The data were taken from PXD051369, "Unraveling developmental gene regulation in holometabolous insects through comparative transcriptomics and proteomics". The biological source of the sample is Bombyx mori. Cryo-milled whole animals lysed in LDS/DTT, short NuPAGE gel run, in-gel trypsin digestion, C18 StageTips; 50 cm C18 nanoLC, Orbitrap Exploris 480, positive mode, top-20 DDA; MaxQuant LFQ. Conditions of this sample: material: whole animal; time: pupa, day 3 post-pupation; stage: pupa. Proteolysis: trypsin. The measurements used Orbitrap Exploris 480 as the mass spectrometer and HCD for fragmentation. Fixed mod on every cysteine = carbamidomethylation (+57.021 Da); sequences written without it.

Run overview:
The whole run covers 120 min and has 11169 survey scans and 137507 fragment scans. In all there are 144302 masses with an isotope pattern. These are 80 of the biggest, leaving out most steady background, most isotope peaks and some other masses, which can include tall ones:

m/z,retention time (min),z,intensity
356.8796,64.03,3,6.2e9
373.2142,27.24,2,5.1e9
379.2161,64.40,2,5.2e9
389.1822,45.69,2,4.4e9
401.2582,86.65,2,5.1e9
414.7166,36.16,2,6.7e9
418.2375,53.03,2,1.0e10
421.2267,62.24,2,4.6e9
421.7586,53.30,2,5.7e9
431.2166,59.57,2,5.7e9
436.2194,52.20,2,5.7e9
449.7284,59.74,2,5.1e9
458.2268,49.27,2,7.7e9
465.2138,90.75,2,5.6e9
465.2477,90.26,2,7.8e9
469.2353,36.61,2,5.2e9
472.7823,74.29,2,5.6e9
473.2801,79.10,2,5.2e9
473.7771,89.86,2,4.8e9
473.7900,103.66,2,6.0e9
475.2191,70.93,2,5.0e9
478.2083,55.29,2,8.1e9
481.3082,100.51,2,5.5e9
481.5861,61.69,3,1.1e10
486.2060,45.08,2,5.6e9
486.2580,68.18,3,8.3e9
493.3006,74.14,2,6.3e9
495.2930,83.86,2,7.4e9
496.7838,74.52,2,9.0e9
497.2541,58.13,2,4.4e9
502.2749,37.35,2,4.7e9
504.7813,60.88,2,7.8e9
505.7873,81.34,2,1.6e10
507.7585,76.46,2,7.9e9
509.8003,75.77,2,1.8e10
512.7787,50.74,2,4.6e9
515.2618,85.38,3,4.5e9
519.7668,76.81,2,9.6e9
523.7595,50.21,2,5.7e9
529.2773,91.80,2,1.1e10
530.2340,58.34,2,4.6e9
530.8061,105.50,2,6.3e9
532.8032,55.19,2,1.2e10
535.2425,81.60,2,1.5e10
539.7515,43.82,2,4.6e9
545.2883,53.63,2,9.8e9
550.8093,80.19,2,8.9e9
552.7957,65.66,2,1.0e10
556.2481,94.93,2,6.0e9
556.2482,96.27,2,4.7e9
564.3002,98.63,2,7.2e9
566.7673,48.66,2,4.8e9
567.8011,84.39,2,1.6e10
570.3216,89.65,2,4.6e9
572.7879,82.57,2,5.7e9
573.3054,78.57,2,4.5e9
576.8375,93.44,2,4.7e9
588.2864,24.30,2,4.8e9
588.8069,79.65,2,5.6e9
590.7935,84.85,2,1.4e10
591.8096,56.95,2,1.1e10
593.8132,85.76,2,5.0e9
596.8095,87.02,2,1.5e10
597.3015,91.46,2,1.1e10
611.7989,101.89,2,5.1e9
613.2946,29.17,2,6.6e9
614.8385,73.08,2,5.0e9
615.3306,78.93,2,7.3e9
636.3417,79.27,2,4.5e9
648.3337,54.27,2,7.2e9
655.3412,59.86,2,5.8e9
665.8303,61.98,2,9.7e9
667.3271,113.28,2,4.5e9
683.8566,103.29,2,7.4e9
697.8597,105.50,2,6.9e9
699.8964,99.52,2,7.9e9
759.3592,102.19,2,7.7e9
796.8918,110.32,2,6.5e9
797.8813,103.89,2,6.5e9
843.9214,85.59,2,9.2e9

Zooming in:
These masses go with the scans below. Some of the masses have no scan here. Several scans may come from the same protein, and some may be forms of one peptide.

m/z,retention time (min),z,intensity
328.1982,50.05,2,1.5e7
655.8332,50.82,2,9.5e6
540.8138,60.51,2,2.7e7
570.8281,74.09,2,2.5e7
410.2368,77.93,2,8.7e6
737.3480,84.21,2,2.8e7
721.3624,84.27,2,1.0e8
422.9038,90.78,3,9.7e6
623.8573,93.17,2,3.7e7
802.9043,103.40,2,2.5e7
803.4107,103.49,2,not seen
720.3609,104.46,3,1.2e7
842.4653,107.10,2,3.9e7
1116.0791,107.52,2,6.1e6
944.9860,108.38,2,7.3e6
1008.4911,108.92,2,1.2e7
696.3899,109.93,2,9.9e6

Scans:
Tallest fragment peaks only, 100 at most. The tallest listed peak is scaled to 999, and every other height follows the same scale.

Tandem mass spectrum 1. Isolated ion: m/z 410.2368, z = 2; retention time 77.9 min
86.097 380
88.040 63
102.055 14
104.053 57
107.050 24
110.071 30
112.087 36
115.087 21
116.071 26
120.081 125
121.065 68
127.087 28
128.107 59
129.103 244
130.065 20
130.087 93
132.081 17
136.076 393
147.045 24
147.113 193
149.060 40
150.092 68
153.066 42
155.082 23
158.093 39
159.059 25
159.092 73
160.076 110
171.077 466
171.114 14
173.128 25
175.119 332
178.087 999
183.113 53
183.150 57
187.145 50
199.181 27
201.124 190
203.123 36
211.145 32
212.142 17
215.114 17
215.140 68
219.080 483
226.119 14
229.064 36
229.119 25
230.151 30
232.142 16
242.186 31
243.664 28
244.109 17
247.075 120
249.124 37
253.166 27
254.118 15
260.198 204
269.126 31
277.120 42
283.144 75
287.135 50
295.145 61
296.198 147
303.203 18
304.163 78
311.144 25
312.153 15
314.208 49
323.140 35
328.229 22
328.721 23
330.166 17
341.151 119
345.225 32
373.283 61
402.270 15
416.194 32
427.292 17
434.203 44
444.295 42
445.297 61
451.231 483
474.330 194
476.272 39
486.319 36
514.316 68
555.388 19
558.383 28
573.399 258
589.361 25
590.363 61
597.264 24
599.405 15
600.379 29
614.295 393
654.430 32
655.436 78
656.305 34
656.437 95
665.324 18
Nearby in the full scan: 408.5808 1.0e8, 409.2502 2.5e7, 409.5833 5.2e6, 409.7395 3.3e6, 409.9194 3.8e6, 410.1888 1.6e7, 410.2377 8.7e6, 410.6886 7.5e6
Matched peaks:
y1 147.113
y2 260.198
y3 373.283
y4 474.330
y5 573.399
b2 247.075
y1-H2O 129.103
y1-NH3 130.087
y2-H2O 242.186
y5-H2O 555.388
b2-H2O 229.064
a1 88.040
a2 219.080
int. VTL-H2O 296.198
int. VTL 314.208
int. VTLL 427.292
immonium L/I 86.097
immonium M 104.053
ID: DMVTLLK
Confidence in the match: confident

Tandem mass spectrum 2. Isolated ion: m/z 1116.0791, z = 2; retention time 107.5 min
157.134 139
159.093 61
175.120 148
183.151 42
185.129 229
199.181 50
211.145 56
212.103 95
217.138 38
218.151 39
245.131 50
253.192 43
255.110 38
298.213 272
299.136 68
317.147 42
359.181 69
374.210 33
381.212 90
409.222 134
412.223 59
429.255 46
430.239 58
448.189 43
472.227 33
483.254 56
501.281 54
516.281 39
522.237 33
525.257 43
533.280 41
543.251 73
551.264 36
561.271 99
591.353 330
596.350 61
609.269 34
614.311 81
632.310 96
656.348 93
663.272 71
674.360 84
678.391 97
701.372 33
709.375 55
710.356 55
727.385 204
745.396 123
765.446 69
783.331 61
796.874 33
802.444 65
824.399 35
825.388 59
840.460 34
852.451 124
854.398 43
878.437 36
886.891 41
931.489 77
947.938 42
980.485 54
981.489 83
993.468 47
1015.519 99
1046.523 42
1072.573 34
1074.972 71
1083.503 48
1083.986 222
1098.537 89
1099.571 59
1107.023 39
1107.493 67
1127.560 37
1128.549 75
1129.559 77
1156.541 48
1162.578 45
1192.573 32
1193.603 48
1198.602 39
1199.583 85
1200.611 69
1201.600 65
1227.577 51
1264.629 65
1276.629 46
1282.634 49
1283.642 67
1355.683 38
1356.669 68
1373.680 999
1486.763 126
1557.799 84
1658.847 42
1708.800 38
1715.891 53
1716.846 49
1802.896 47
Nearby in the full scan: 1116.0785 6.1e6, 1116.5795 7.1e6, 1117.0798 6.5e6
Matched peaks:
y2 218.151
y3 381.212
y5 591.353
y6 678.391
y8 852.451
y9 1015.519
y10 1162.578
y11 1276.629
y12 1373.680
y13 1486.763
y14 1557.799
y15 1658.847
y16 1715.891
y17 1802.896
b2 185.129
b3 298.213
b4 429.255
b5 516.281
b7 674.360
b8 745.396
y12-H2O 1355.683
y12-NH3 1356.669
b7-H2O 656.348
b8-H2O 727.385
b9-H2O 840.460
a2 157.134
int. IP-CO 183.151
int. IP 211.145
int. PN 212.103
int. IM-CO 217.138
int. IM 245.131
int. SGTA 317.147
int. PIY 374.210
int. PNFY 522.237
int. PNFYS 609.269
ID: AIIMSGTAIPNFYSSSPIYAK
Confidence in the match: confident

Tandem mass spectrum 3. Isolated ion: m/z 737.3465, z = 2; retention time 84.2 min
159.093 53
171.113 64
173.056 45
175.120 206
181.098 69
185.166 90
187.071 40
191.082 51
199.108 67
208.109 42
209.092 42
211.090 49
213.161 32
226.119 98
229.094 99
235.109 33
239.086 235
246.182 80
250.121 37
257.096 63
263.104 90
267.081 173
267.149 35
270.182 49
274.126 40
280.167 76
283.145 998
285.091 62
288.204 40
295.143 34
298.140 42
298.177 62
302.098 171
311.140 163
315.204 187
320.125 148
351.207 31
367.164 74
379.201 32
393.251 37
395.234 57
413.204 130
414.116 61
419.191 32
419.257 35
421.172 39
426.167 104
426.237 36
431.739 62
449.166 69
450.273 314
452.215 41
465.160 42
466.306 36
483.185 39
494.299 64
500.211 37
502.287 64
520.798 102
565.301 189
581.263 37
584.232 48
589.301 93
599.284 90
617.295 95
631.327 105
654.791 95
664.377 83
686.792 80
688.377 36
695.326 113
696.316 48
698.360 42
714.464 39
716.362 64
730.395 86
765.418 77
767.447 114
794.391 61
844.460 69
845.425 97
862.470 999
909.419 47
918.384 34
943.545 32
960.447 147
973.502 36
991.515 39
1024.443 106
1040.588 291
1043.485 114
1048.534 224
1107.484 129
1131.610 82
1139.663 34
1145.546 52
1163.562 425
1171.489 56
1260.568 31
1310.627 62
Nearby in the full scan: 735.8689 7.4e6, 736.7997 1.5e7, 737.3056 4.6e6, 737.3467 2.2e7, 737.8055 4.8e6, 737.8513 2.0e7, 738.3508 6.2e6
Matched peaks:
y2 246.182
y3 393.251
y4 450.273
y5 565.301
y7 765.418
y8 862.470
y8++ 431.739
y9 991.515
y10 1048.534
y11 1163.562
y12 1310.627
b2 311.140
b3 426.167
b4 483.185
y8-H2O 844.460
y9-H2O 973.502
y11-H2O 1145.546
a2 283.145
int. PT-CO 171.113
int. DG 173.056
int. PT-H2O 181.098
int. GE 187.071
int. PT 199.108
int. FD-CO 235.109
int. FD 263.104
int. PTV-H2O 280.167
int. PTV 298.177
int. DGE 302.098
int. FDG 320.125
int. PTVD 413.204
int. VDGF 419.191
int. FDGE 449.166
int. PTVDGF 617.295
ID: YFDGEPTVDGFVK
Confidence in the match: confident

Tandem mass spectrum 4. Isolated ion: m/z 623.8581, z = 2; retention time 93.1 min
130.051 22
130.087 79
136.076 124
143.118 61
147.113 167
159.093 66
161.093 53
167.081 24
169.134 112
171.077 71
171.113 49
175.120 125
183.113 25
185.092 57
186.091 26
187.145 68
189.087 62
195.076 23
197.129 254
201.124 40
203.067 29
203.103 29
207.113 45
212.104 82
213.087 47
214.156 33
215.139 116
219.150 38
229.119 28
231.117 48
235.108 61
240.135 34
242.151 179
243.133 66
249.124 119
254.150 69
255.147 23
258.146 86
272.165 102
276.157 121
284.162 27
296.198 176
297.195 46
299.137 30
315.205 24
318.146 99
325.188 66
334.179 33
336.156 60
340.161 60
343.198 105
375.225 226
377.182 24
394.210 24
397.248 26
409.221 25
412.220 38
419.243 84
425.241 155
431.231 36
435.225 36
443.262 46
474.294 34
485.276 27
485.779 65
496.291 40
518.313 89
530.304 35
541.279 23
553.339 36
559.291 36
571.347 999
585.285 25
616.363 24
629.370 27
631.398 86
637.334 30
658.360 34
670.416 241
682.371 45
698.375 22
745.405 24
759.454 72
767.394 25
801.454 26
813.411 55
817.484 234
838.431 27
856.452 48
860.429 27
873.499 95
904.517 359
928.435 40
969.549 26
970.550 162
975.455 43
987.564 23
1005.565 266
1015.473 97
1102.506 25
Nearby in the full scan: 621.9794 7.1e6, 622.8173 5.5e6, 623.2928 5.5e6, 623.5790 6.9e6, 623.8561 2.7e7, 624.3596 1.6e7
Matched peaks:
y1 147.113
y2 276.157
y3 375.225
y4 474.294
y5 571.347
y6 670.416
y7 817.484
y8 904.517
y9 1005.565
b3 242.151
b4 343.198
y1-NH3 130.087
y2-H2O 258.146
y5-H2O 553.339
b4-H2O 325.188
b5-H2O 412.220
b6-H2O 559.291
b7-H2O 658.360
a3 214.156
a4 315.205
int. GL-CO 143.118
int. TS-CO 161.093
int. VP-CO 169.134
int. TS-H2O 171.077
int. GL 171.113
int. LT-CO 187.145
int. TS 189.087
int. VP 197.129
int. VE-CO 201.124
int. SF-CO 207.113
int. LT 215.139
int. VE 229.119
int. SF 235.108
int. VPV 296.198
int. TSF-H2O 318.146
int. SFV 334.179
int. TSF 336.156
int. PVVE 425.241
int. SFVP 431.231
int. TSFV 435.225
ID: AGLTSFVPVVEK
Confidence in the match: confident

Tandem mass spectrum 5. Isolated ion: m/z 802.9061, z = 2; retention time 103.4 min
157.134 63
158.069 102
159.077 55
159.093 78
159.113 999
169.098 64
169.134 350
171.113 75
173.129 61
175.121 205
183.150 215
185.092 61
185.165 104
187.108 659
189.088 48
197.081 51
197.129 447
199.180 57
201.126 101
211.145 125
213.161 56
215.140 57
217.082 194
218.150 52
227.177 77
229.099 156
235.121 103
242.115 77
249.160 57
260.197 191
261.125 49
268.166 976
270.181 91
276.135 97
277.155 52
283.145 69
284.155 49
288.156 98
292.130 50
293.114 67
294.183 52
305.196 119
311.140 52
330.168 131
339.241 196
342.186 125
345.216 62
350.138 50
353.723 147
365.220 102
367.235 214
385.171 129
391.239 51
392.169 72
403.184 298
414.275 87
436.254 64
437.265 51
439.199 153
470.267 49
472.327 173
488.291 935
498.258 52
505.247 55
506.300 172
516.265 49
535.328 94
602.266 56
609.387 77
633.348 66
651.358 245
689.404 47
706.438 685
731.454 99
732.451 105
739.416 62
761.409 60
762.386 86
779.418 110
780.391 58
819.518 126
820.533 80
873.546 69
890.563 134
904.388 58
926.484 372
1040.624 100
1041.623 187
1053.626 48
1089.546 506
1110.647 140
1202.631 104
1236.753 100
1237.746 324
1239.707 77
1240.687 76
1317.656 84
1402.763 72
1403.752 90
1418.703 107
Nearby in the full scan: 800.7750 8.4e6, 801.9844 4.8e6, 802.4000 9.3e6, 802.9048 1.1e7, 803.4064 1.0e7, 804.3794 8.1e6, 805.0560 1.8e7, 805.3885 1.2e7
Matched peaks:
y2 260.197
y3 391.239
y4 488.291
y5 651.358
y6 779.418
y7 926.484
y8 1089.546
y9 1202.631
y10 1317.656
y11 1418.703
b2 187.108
b3 288.156
b4 403.184
b5 516.265
y6-NH3 762.386
b2-H2O 169.098
b4-H2O 385.171
b5-H2O 498.258
a2 159.113
int. TDI 330.168
int. PMI 342.186
int. YFQ 439.199
int. YPMI 505.247
int. YFQY 602.266
ID: SVTDIYFQYPMIK
Confidence in the match: confident

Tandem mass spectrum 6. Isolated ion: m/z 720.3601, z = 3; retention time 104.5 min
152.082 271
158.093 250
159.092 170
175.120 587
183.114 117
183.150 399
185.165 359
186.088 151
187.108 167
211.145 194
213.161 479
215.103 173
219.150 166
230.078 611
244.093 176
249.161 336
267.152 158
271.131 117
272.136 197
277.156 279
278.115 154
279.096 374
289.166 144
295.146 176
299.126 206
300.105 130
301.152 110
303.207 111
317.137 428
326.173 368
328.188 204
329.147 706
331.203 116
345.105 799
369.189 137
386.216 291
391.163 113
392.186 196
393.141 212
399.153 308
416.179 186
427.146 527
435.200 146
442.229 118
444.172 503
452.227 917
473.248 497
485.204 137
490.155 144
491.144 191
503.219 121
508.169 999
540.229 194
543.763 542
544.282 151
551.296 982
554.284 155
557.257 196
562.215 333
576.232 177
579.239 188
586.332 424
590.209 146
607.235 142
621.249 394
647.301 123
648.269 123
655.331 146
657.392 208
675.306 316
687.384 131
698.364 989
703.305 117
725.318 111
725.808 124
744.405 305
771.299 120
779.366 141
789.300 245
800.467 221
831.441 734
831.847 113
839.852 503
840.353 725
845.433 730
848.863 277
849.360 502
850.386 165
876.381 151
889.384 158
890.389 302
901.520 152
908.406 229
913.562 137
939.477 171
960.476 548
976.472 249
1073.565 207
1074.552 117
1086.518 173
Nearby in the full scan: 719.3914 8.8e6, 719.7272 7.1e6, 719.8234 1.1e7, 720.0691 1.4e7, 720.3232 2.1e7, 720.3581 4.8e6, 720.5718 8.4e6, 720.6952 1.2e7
Matched peaks: none made
ID: no reliable match

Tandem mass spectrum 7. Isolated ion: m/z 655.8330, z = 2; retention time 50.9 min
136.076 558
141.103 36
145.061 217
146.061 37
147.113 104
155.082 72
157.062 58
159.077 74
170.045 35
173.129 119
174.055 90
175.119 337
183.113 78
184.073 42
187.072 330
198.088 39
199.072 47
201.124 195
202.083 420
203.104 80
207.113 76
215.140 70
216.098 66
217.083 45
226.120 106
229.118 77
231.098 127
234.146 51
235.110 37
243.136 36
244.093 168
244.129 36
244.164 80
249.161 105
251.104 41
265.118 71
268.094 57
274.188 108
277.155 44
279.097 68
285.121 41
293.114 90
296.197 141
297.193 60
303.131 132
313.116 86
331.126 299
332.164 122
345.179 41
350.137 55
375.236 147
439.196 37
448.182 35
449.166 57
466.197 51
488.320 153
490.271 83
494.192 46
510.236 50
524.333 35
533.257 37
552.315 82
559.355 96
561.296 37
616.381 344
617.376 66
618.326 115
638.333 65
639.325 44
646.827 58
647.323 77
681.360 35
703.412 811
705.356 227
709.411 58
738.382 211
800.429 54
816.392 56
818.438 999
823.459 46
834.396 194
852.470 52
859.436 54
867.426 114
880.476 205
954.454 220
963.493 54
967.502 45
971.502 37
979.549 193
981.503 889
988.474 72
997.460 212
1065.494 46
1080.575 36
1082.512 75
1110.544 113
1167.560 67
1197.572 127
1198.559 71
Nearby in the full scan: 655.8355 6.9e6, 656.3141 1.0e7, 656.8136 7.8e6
Matched peaks: none made
ID: unknown
A peptide near this m/z would explain some peaks: SGGEYDSGALTVR [z=2] - b2 145.061, y1 175.119, b3 202.083, y2 274.188, b4 331.126, y3 375.236, y4 488.320, y5 559.355, y6 616.381, y7 703.412, y8 818.438, y9 981.503, y10 1110.544, y11 1167.560

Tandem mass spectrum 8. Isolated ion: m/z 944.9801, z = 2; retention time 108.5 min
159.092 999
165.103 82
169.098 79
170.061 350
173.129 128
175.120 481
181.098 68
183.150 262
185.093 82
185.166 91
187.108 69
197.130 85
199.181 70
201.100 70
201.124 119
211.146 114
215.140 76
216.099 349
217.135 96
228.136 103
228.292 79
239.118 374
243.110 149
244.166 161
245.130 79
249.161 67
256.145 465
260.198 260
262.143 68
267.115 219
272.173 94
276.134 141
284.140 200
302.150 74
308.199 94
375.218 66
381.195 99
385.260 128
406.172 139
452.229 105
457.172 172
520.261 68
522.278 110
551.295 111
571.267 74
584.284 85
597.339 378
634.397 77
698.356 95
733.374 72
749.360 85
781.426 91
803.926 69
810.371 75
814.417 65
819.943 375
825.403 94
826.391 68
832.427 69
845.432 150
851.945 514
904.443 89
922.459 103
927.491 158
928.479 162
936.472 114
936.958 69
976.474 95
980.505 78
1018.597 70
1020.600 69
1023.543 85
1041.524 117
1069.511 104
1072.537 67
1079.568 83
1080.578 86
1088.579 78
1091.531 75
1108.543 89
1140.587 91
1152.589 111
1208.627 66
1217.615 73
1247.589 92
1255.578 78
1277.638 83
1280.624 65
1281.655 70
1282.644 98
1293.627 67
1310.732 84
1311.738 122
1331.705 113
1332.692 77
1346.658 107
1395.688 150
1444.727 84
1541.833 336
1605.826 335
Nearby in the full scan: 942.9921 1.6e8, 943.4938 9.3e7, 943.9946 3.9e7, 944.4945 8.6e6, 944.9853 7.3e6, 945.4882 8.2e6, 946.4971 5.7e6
Matched peaks:
y2 260.198
y5 634.397
y6 781.426
y8 1023.543
y9 1152.589
y10 1281.655
y11 1395.688
y11++ 698.356
y13 1605.826
y14++ 851.945
b2 284.140
b3 381.195
b9 1108.543
b10 1255.578
y13-CH4SO 1541.833
y14-CH4SO++ 819.943
b9-NH3 1091.531
a2 256.145
precursor-NH3++ 936.472
int. PPI 308.199
immonium W 159.092
ID: WPPINEEELM[+15.9949]FQVIK
Confidence in the match: confident

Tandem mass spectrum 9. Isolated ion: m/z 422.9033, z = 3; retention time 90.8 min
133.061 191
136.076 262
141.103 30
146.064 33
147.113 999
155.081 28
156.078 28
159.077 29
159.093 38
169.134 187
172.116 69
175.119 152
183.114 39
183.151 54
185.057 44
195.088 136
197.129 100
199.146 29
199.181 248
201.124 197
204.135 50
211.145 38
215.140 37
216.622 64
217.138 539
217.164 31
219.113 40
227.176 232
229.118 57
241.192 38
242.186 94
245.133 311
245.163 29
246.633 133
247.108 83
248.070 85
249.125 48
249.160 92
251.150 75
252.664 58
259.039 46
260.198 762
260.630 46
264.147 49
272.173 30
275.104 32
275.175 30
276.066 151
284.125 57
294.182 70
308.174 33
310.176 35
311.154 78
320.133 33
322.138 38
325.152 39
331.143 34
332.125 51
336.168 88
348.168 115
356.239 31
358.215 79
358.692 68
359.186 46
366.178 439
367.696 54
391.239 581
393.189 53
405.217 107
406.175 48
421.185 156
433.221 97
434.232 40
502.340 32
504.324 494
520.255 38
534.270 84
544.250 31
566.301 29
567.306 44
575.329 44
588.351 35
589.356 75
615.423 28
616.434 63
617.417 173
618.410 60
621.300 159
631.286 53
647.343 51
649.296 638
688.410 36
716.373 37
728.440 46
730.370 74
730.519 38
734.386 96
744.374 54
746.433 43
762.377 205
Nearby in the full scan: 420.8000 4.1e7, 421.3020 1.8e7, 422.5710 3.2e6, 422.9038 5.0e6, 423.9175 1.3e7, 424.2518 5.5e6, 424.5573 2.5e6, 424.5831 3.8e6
Matched peaks:
y1 147.113
y2 260.198
y3 391.239
y4 504.324
y4++ 252.664
b2 229.118
b3 366.178
b5 520.255
b5++ 260.630
b6 649.296
b6++ 325.152
b7 762.377
y2-H2O 242.186
y6-H2O 728.440
b3-H2O 348.168
b6-H2O 631.286
b7-H2O 744.374
a2 201.124
a6 621.300
a7 734.386
int. GP 155.081
int. HG 195.088
int. LL-CO 199.181
int. LM-CO 217.138
int. LL 227.176
int. LM 245.133
int. LH 251.150
int. GPE 284.125
int. LHG 308.174
int. LLM 358.215
int. HGPE 421.185
ID: DLHGPELLMLK via the M+1 peak
Confidence in the match: confident

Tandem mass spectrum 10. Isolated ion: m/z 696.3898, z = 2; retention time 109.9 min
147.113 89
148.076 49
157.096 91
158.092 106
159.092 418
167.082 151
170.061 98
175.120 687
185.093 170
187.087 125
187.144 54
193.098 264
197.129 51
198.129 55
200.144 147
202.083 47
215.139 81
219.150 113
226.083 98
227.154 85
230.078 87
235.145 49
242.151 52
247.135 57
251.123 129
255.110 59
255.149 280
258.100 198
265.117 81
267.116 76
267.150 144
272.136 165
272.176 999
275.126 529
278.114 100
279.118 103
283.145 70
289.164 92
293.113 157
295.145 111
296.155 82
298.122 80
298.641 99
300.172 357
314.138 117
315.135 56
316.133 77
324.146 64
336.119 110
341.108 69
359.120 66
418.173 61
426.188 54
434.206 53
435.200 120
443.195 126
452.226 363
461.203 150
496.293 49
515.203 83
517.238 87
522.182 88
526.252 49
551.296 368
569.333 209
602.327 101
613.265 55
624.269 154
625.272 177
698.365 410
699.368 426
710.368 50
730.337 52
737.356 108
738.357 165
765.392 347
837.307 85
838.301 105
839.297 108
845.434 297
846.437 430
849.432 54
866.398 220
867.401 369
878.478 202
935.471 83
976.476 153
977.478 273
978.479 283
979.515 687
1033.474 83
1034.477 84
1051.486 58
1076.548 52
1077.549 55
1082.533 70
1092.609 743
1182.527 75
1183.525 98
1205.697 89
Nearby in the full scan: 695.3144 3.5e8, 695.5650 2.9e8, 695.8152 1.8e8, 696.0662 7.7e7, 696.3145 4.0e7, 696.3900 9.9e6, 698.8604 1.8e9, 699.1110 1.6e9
Matched peaks:
y1 175.120
y5 602.327
y6 765.392
y7 878.478
y8 979.515
y9 1092.609
y10 1205.697
b2 300.172
y1-NH3 158.092
y2-H2O 272.136
b4-H2O 496.293
a2 272.176
immonium W 159.092
ID: WIITIYNVVDR
Confidence in the match: confident

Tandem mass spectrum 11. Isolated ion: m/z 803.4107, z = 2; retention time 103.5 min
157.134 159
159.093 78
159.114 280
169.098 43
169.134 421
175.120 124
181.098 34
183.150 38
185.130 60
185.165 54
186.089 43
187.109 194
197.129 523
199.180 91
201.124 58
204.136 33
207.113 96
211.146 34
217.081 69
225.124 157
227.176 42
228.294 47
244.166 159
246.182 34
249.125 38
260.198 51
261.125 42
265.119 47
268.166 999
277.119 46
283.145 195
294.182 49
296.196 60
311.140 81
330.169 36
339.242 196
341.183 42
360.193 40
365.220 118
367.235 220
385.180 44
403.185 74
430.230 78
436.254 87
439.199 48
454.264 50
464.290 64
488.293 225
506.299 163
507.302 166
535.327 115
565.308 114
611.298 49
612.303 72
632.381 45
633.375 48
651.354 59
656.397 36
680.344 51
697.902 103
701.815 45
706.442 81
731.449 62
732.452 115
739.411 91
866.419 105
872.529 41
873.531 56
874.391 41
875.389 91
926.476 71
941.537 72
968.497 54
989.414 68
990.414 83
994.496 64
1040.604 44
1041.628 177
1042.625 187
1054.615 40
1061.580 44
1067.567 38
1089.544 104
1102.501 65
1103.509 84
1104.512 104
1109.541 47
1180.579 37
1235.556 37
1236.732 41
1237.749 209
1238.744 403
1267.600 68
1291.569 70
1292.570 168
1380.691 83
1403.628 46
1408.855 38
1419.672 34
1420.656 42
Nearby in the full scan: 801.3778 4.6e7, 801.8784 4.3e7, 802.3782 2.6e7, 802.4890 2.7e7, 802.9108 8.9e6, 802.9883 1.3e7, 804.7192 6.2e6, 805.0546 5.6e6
Matched peaks:
y2 260.198
y4 488.293
y5 651.354
y7 926.476
y8 1089.544
b2 187.109
b4 403.185
b2-H2O 169.098
a2 159.114
ID: SVTDIYFQYPMIK via the M+1 peak
Confidence in the match: likely

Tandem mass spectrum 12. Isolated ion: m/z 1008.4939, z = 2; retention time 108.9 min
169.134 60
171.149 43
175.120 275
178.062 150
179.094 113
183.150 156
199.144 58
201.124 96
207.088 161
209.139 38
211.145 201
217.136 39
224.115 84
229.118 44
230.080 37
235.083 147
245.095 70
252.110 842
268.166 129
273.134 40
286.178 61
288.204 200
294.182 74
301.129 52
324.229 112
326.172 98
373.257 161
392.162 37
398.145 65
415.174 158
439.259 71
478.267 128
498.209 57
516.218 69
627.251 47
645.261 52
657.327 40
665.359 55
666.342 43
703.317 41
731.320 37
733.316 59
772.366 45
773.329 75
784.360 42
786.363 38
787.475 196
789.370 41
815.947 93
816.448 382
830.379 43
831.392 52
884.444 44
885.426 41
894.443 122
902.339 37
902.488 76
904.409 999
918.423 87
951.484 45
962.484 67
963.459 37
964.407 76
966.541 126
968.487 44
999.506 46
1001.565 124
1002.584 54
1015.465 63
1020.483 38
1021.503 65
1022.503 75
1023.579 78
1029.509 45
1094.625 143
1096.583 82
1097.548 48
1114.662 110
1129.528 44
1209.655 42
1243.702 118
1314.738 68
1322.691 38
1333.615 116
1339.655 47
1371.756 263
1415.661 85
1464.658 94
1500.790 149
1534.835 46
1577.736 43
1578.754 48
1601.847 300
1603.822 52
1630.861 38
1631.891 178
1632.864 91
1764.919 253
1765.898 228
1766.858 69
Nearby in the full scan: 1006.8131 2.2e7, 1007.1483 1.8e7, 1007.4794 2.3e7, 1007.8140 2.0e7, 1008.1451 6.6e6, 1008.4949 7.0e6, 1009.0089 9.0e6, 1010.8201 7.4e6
Matched peaks:
y2 294.182
y6 772.366
y8 1015.465
y9 1129.528
y11 1333.615
y12 1464.658
y13 1577.736
y13++ 789.370
y15++ 894.443
b2 229.118
b3 326.172
b4 439.259
y15-H2O++ 885.426
b6-H2O 665.359
a2 201.124
precursor-H2O++ 999.506
ID: DIPLLMGFNKDEGEYFK
Confidence in the match: probable

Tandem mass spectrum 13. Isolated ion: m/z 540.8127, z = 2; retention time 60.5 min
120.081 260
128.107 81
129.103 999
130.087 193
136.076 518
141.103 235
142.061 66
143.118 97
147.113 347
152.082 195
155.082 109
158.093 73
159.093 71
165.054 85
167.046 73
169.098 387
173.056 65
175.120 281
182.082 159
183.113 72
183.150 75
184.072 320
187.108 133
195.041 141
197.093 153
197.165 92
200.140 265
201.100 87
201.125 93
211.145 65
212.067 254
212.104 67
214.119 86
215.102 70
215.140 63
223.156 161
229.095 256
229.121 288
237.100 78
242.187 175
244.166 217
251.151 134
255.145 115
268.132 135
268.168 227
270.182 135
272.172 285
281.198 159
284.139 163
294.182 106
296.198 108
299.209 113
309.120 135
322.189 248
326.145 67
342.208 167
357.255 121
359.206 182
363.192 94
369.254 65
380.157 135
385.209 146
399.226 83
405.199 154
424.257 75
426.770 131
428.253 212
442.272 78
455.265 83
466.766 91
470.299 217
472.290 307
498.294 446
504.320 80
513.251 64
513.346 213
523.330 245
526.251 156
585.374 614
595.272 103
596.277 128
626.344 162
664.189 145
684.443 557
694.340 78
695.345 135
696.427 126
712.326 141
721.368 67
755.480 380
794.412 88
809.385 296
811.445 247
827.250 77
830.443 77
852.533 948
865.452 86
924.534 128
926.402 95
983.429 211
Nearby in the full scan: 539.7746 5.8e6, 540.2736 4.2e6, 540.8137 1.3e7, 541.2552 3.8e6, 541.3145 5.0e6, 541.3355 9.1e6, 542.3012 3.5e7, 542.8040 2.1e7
Matched peaks:
y1 175.120
y2 272.172
y3 359.206
y4 472.290
y5 585.374
y6 684.443
y7 755.480
y8 852.533
y8++ 426.770
b2 229.095
b3 326.145
y1-NH3 158.093
y2-NH3 255.145
y4-NH3 455.265
b2-NH3 212.067
b3-NH3 309.120
b4-NH3 380.157
a2 201.100
int. PAV 268.168
ID: NNPAVILSPR
Confidence in the match: confident

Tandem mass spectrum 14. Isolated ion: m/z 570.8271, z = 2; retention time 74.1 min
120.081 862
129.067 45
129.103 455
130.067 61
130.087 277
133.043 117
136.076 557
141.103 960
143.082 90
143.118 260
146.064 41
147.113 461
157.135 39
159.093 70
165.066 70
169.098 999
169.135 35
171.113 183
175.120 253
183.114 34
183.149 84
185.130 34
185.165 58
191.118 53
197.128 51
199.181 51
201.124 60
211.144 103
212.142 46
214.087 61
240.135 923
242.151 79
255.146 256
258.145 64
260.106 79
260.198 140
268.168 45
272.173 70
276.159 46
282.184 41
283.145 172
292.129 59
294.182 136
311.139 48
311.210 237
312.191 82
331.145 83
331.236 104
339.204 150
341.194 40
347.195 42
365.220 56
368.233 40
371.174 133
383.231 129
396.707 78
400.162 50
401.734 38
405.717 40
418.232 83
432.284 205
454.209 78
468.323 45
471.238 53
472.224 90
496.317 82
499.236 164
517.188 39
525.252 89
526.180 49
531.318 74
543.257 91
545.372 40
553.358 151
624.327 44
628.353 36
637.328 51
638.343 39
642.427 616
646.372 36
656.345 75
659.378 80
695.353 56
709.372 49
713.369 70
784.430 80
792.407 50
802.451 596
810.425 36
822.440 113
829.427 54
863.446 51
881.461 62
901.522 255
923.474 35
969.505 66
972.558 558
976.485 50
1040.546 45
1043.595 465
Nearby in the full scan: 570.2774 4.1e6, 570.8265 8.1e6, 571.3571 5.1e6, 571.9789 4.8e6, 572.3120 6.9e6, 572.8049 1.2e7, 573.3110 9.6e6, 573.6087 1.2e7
Matched peaks: none made
ID: none found
A peptide near this m/z would explain some peaks: VAFYQLAAEK [z=2] - y1 147.113, b2 171.113, y3 347.195, y4 418.232, y5 531.318, y7 822.440, y8 969.505, y9 1040.546

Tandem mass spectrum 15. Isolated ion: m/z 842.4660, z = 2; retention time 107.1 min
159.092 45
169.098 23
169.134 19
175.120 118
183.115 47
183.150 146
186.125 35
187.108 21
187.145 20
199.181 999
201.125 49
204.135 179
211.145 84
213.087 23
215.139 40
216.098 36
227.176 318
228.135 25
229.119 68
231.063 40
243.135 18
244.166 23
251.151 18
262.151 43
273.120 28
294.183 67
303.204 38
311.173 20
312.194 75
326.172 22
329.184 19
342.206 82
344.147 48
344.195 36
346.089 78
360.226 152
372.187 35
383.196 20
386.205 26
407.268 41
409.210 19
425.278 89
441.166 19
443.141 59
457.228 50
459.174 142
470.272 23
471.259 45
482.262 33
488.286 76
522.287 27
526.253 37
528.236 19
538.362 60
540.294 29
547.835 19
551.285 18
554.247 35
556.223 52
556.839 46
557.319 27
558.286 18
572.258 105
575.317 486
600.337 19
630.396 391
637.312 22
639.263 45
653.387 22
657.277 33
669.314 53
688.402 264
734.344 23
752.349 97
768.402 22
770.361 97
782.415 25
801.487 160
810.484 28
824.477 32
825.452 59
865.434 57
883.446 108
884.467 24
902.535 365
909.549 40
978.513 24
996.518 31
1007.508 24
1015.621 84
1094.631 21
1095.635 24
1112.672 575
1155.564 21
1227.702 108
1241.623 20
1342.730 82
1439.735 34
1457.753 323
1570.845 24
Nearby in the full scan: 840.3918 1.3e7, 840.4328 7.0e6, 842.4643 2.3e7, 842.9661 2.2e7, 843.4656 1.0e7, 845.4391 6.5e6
Matched peaks:
y2 204.135
y3 303.204
y4 360.226
y5 488.286
y6 575.317
y7 688.402
y8 801.487
y9 902.535
y10 1015.621
y11 1112.672
y11++ 556.839
y12 1227.702
y13 1342.730
y14 1457.753
y15 1570.845
b2 227.176
b3 342.206
b4 457.228
b5 572.258
b6 669.314
b8 883.446
y2-H2O 186.125
y2-NH3 187.108
y5-NH3 471.259
y6-NH3 558.286
y11-H2O++ 547.835
y14-H2O 1439.735
b5-H2O 554.247
b8-H2O 865.434
b9-H2O 978.513
a2 199.181
int. IS-H2O 183.115
int. PI-CO 183.150
int. IT-CO 187.145
int. IS 201.125
int. PI 211.145
int. DP 213.087
int. IT 215.139
int. SQ 216.098
int. ID 229.119
int. DD 231.063
int. SQG 273.120
int. PIT-H2O 294.183
int. ISQ-H2O 311.173
int. PIT 312.194
int. DPI 326.172
int. ISQ 329.184
int. IDD 344.147
int. DDD 346.089
int. SQGV 372.187
int. ISQG 386.205
int. PITL 425.278
int. DDDP 443.141
int. IDDD 459.174
int. PITLI 538.362
ID: IIDDDPITLISQGVGK
Confidence in the match: confident

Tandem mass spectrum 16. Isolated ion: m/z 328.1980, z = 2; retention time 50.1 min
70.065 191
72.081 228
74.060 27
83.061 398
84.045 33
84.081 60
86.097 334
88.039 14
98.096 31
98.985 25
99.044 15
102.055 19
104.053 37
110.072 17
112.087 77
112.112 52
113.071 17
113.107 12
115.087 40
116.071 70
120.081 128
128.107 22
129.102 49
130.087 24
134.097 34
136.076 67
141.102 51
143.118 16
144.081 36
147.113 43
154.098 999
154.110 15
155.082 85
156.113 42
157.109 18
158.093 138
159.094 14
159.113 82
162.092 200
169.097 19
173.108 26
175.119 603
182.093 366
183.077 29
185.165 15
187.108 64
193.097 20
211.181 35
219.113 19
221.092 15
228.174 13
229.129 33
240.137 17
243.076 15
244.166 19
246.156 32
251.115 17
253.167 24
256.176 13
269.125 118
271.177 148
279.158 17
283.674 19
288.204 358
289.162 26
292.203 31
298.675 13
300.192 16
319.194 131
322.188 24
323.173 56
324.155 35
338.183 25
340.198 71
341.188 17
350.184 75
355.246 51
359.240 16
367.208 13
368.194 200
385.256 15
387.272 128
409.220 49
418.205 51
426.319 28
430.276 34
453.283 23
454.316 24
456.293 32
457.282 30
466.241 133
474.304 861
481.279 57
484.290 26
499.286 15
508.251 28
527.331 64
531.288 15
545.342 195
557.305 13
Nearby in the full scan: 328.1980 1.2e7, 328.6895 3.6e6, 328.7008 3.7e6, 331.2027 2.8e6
Matched peaks:
y1 175.119
y2 288.204
y3 385.256
y4 456.293
y5 527.331
b5 368.194
b6 481.279
y1-H2O 157.109
y1-NH3 158.093
y2-NH3 271.177
b3-H2O 182.093
b5-H2O 350.184
a5 340.198
a6 453.283
precursor-H2O++ 319.194
int. AAP 240.137
immonium P 70.065
immonium L/I 86.097
immonium R-NH3 112.087
y1-NH3 M+1 159.094
ID: AGAAPLR
Confidence in the match: possible

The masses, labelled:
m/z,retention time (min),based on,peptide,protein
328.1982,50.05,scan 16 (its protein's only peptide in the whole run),AGAAPLR (uncertain),"C2H2-type domain-containing protein (A0A8R2CA75), if the peptide is right (rests on one peptide)"
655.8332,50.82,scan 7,unassigned,-
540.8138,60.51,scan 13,NNPAVILSPR,Bmcce-6
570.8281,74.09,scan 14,unassigned,-
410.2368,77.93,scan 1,DMVTLLK,Bmcce-6
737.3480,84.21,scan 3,YFDGEPTVDGFVK,Bmcce-6
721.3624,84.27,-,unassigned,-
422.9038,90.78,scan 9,DLHGPELLMLK via the M+1 peak,Bmcce-6
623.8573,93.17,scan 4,AGLTSFVPVVEK,Bmcce-6
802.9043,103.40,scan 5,SVTDIYFQYPMIK,Bmcce-6
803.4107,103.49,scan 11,SVTDIYFQYPMIK via the M+1 peak (uncertain),"Bmcce-6, if the peptide is right"
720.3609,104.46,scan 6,unassigned,-
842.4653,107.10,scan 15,IIDDDPITLISQGVGK,Bmcce-6
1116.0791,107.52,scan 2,AIIMSGTAIPNFYSSSPIYAK,Bmcce-6
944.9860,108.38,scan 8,WPPINEEELM[+15.9949]FQVIK,Bmcce-6
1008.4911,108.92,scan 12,DIPLLMGFNKDEGEYFK,Bmcce-6
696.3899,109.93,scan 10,WIITIYNVVDR,Bmcce-6

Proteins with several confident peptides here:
- Scans 1, 2, 3, 4, 5, 8, 9, 10, 12, 13 and 15: 11 peptides of Carboxylic ester hydrolase (Bmcce-6, E1CGA5). These scans cover residues 154-164, 196-202, 246-266, 311-322, 330-373, 376-385, 406-431 and 527-541 of its 587 residues. Scan 11 may belong here too.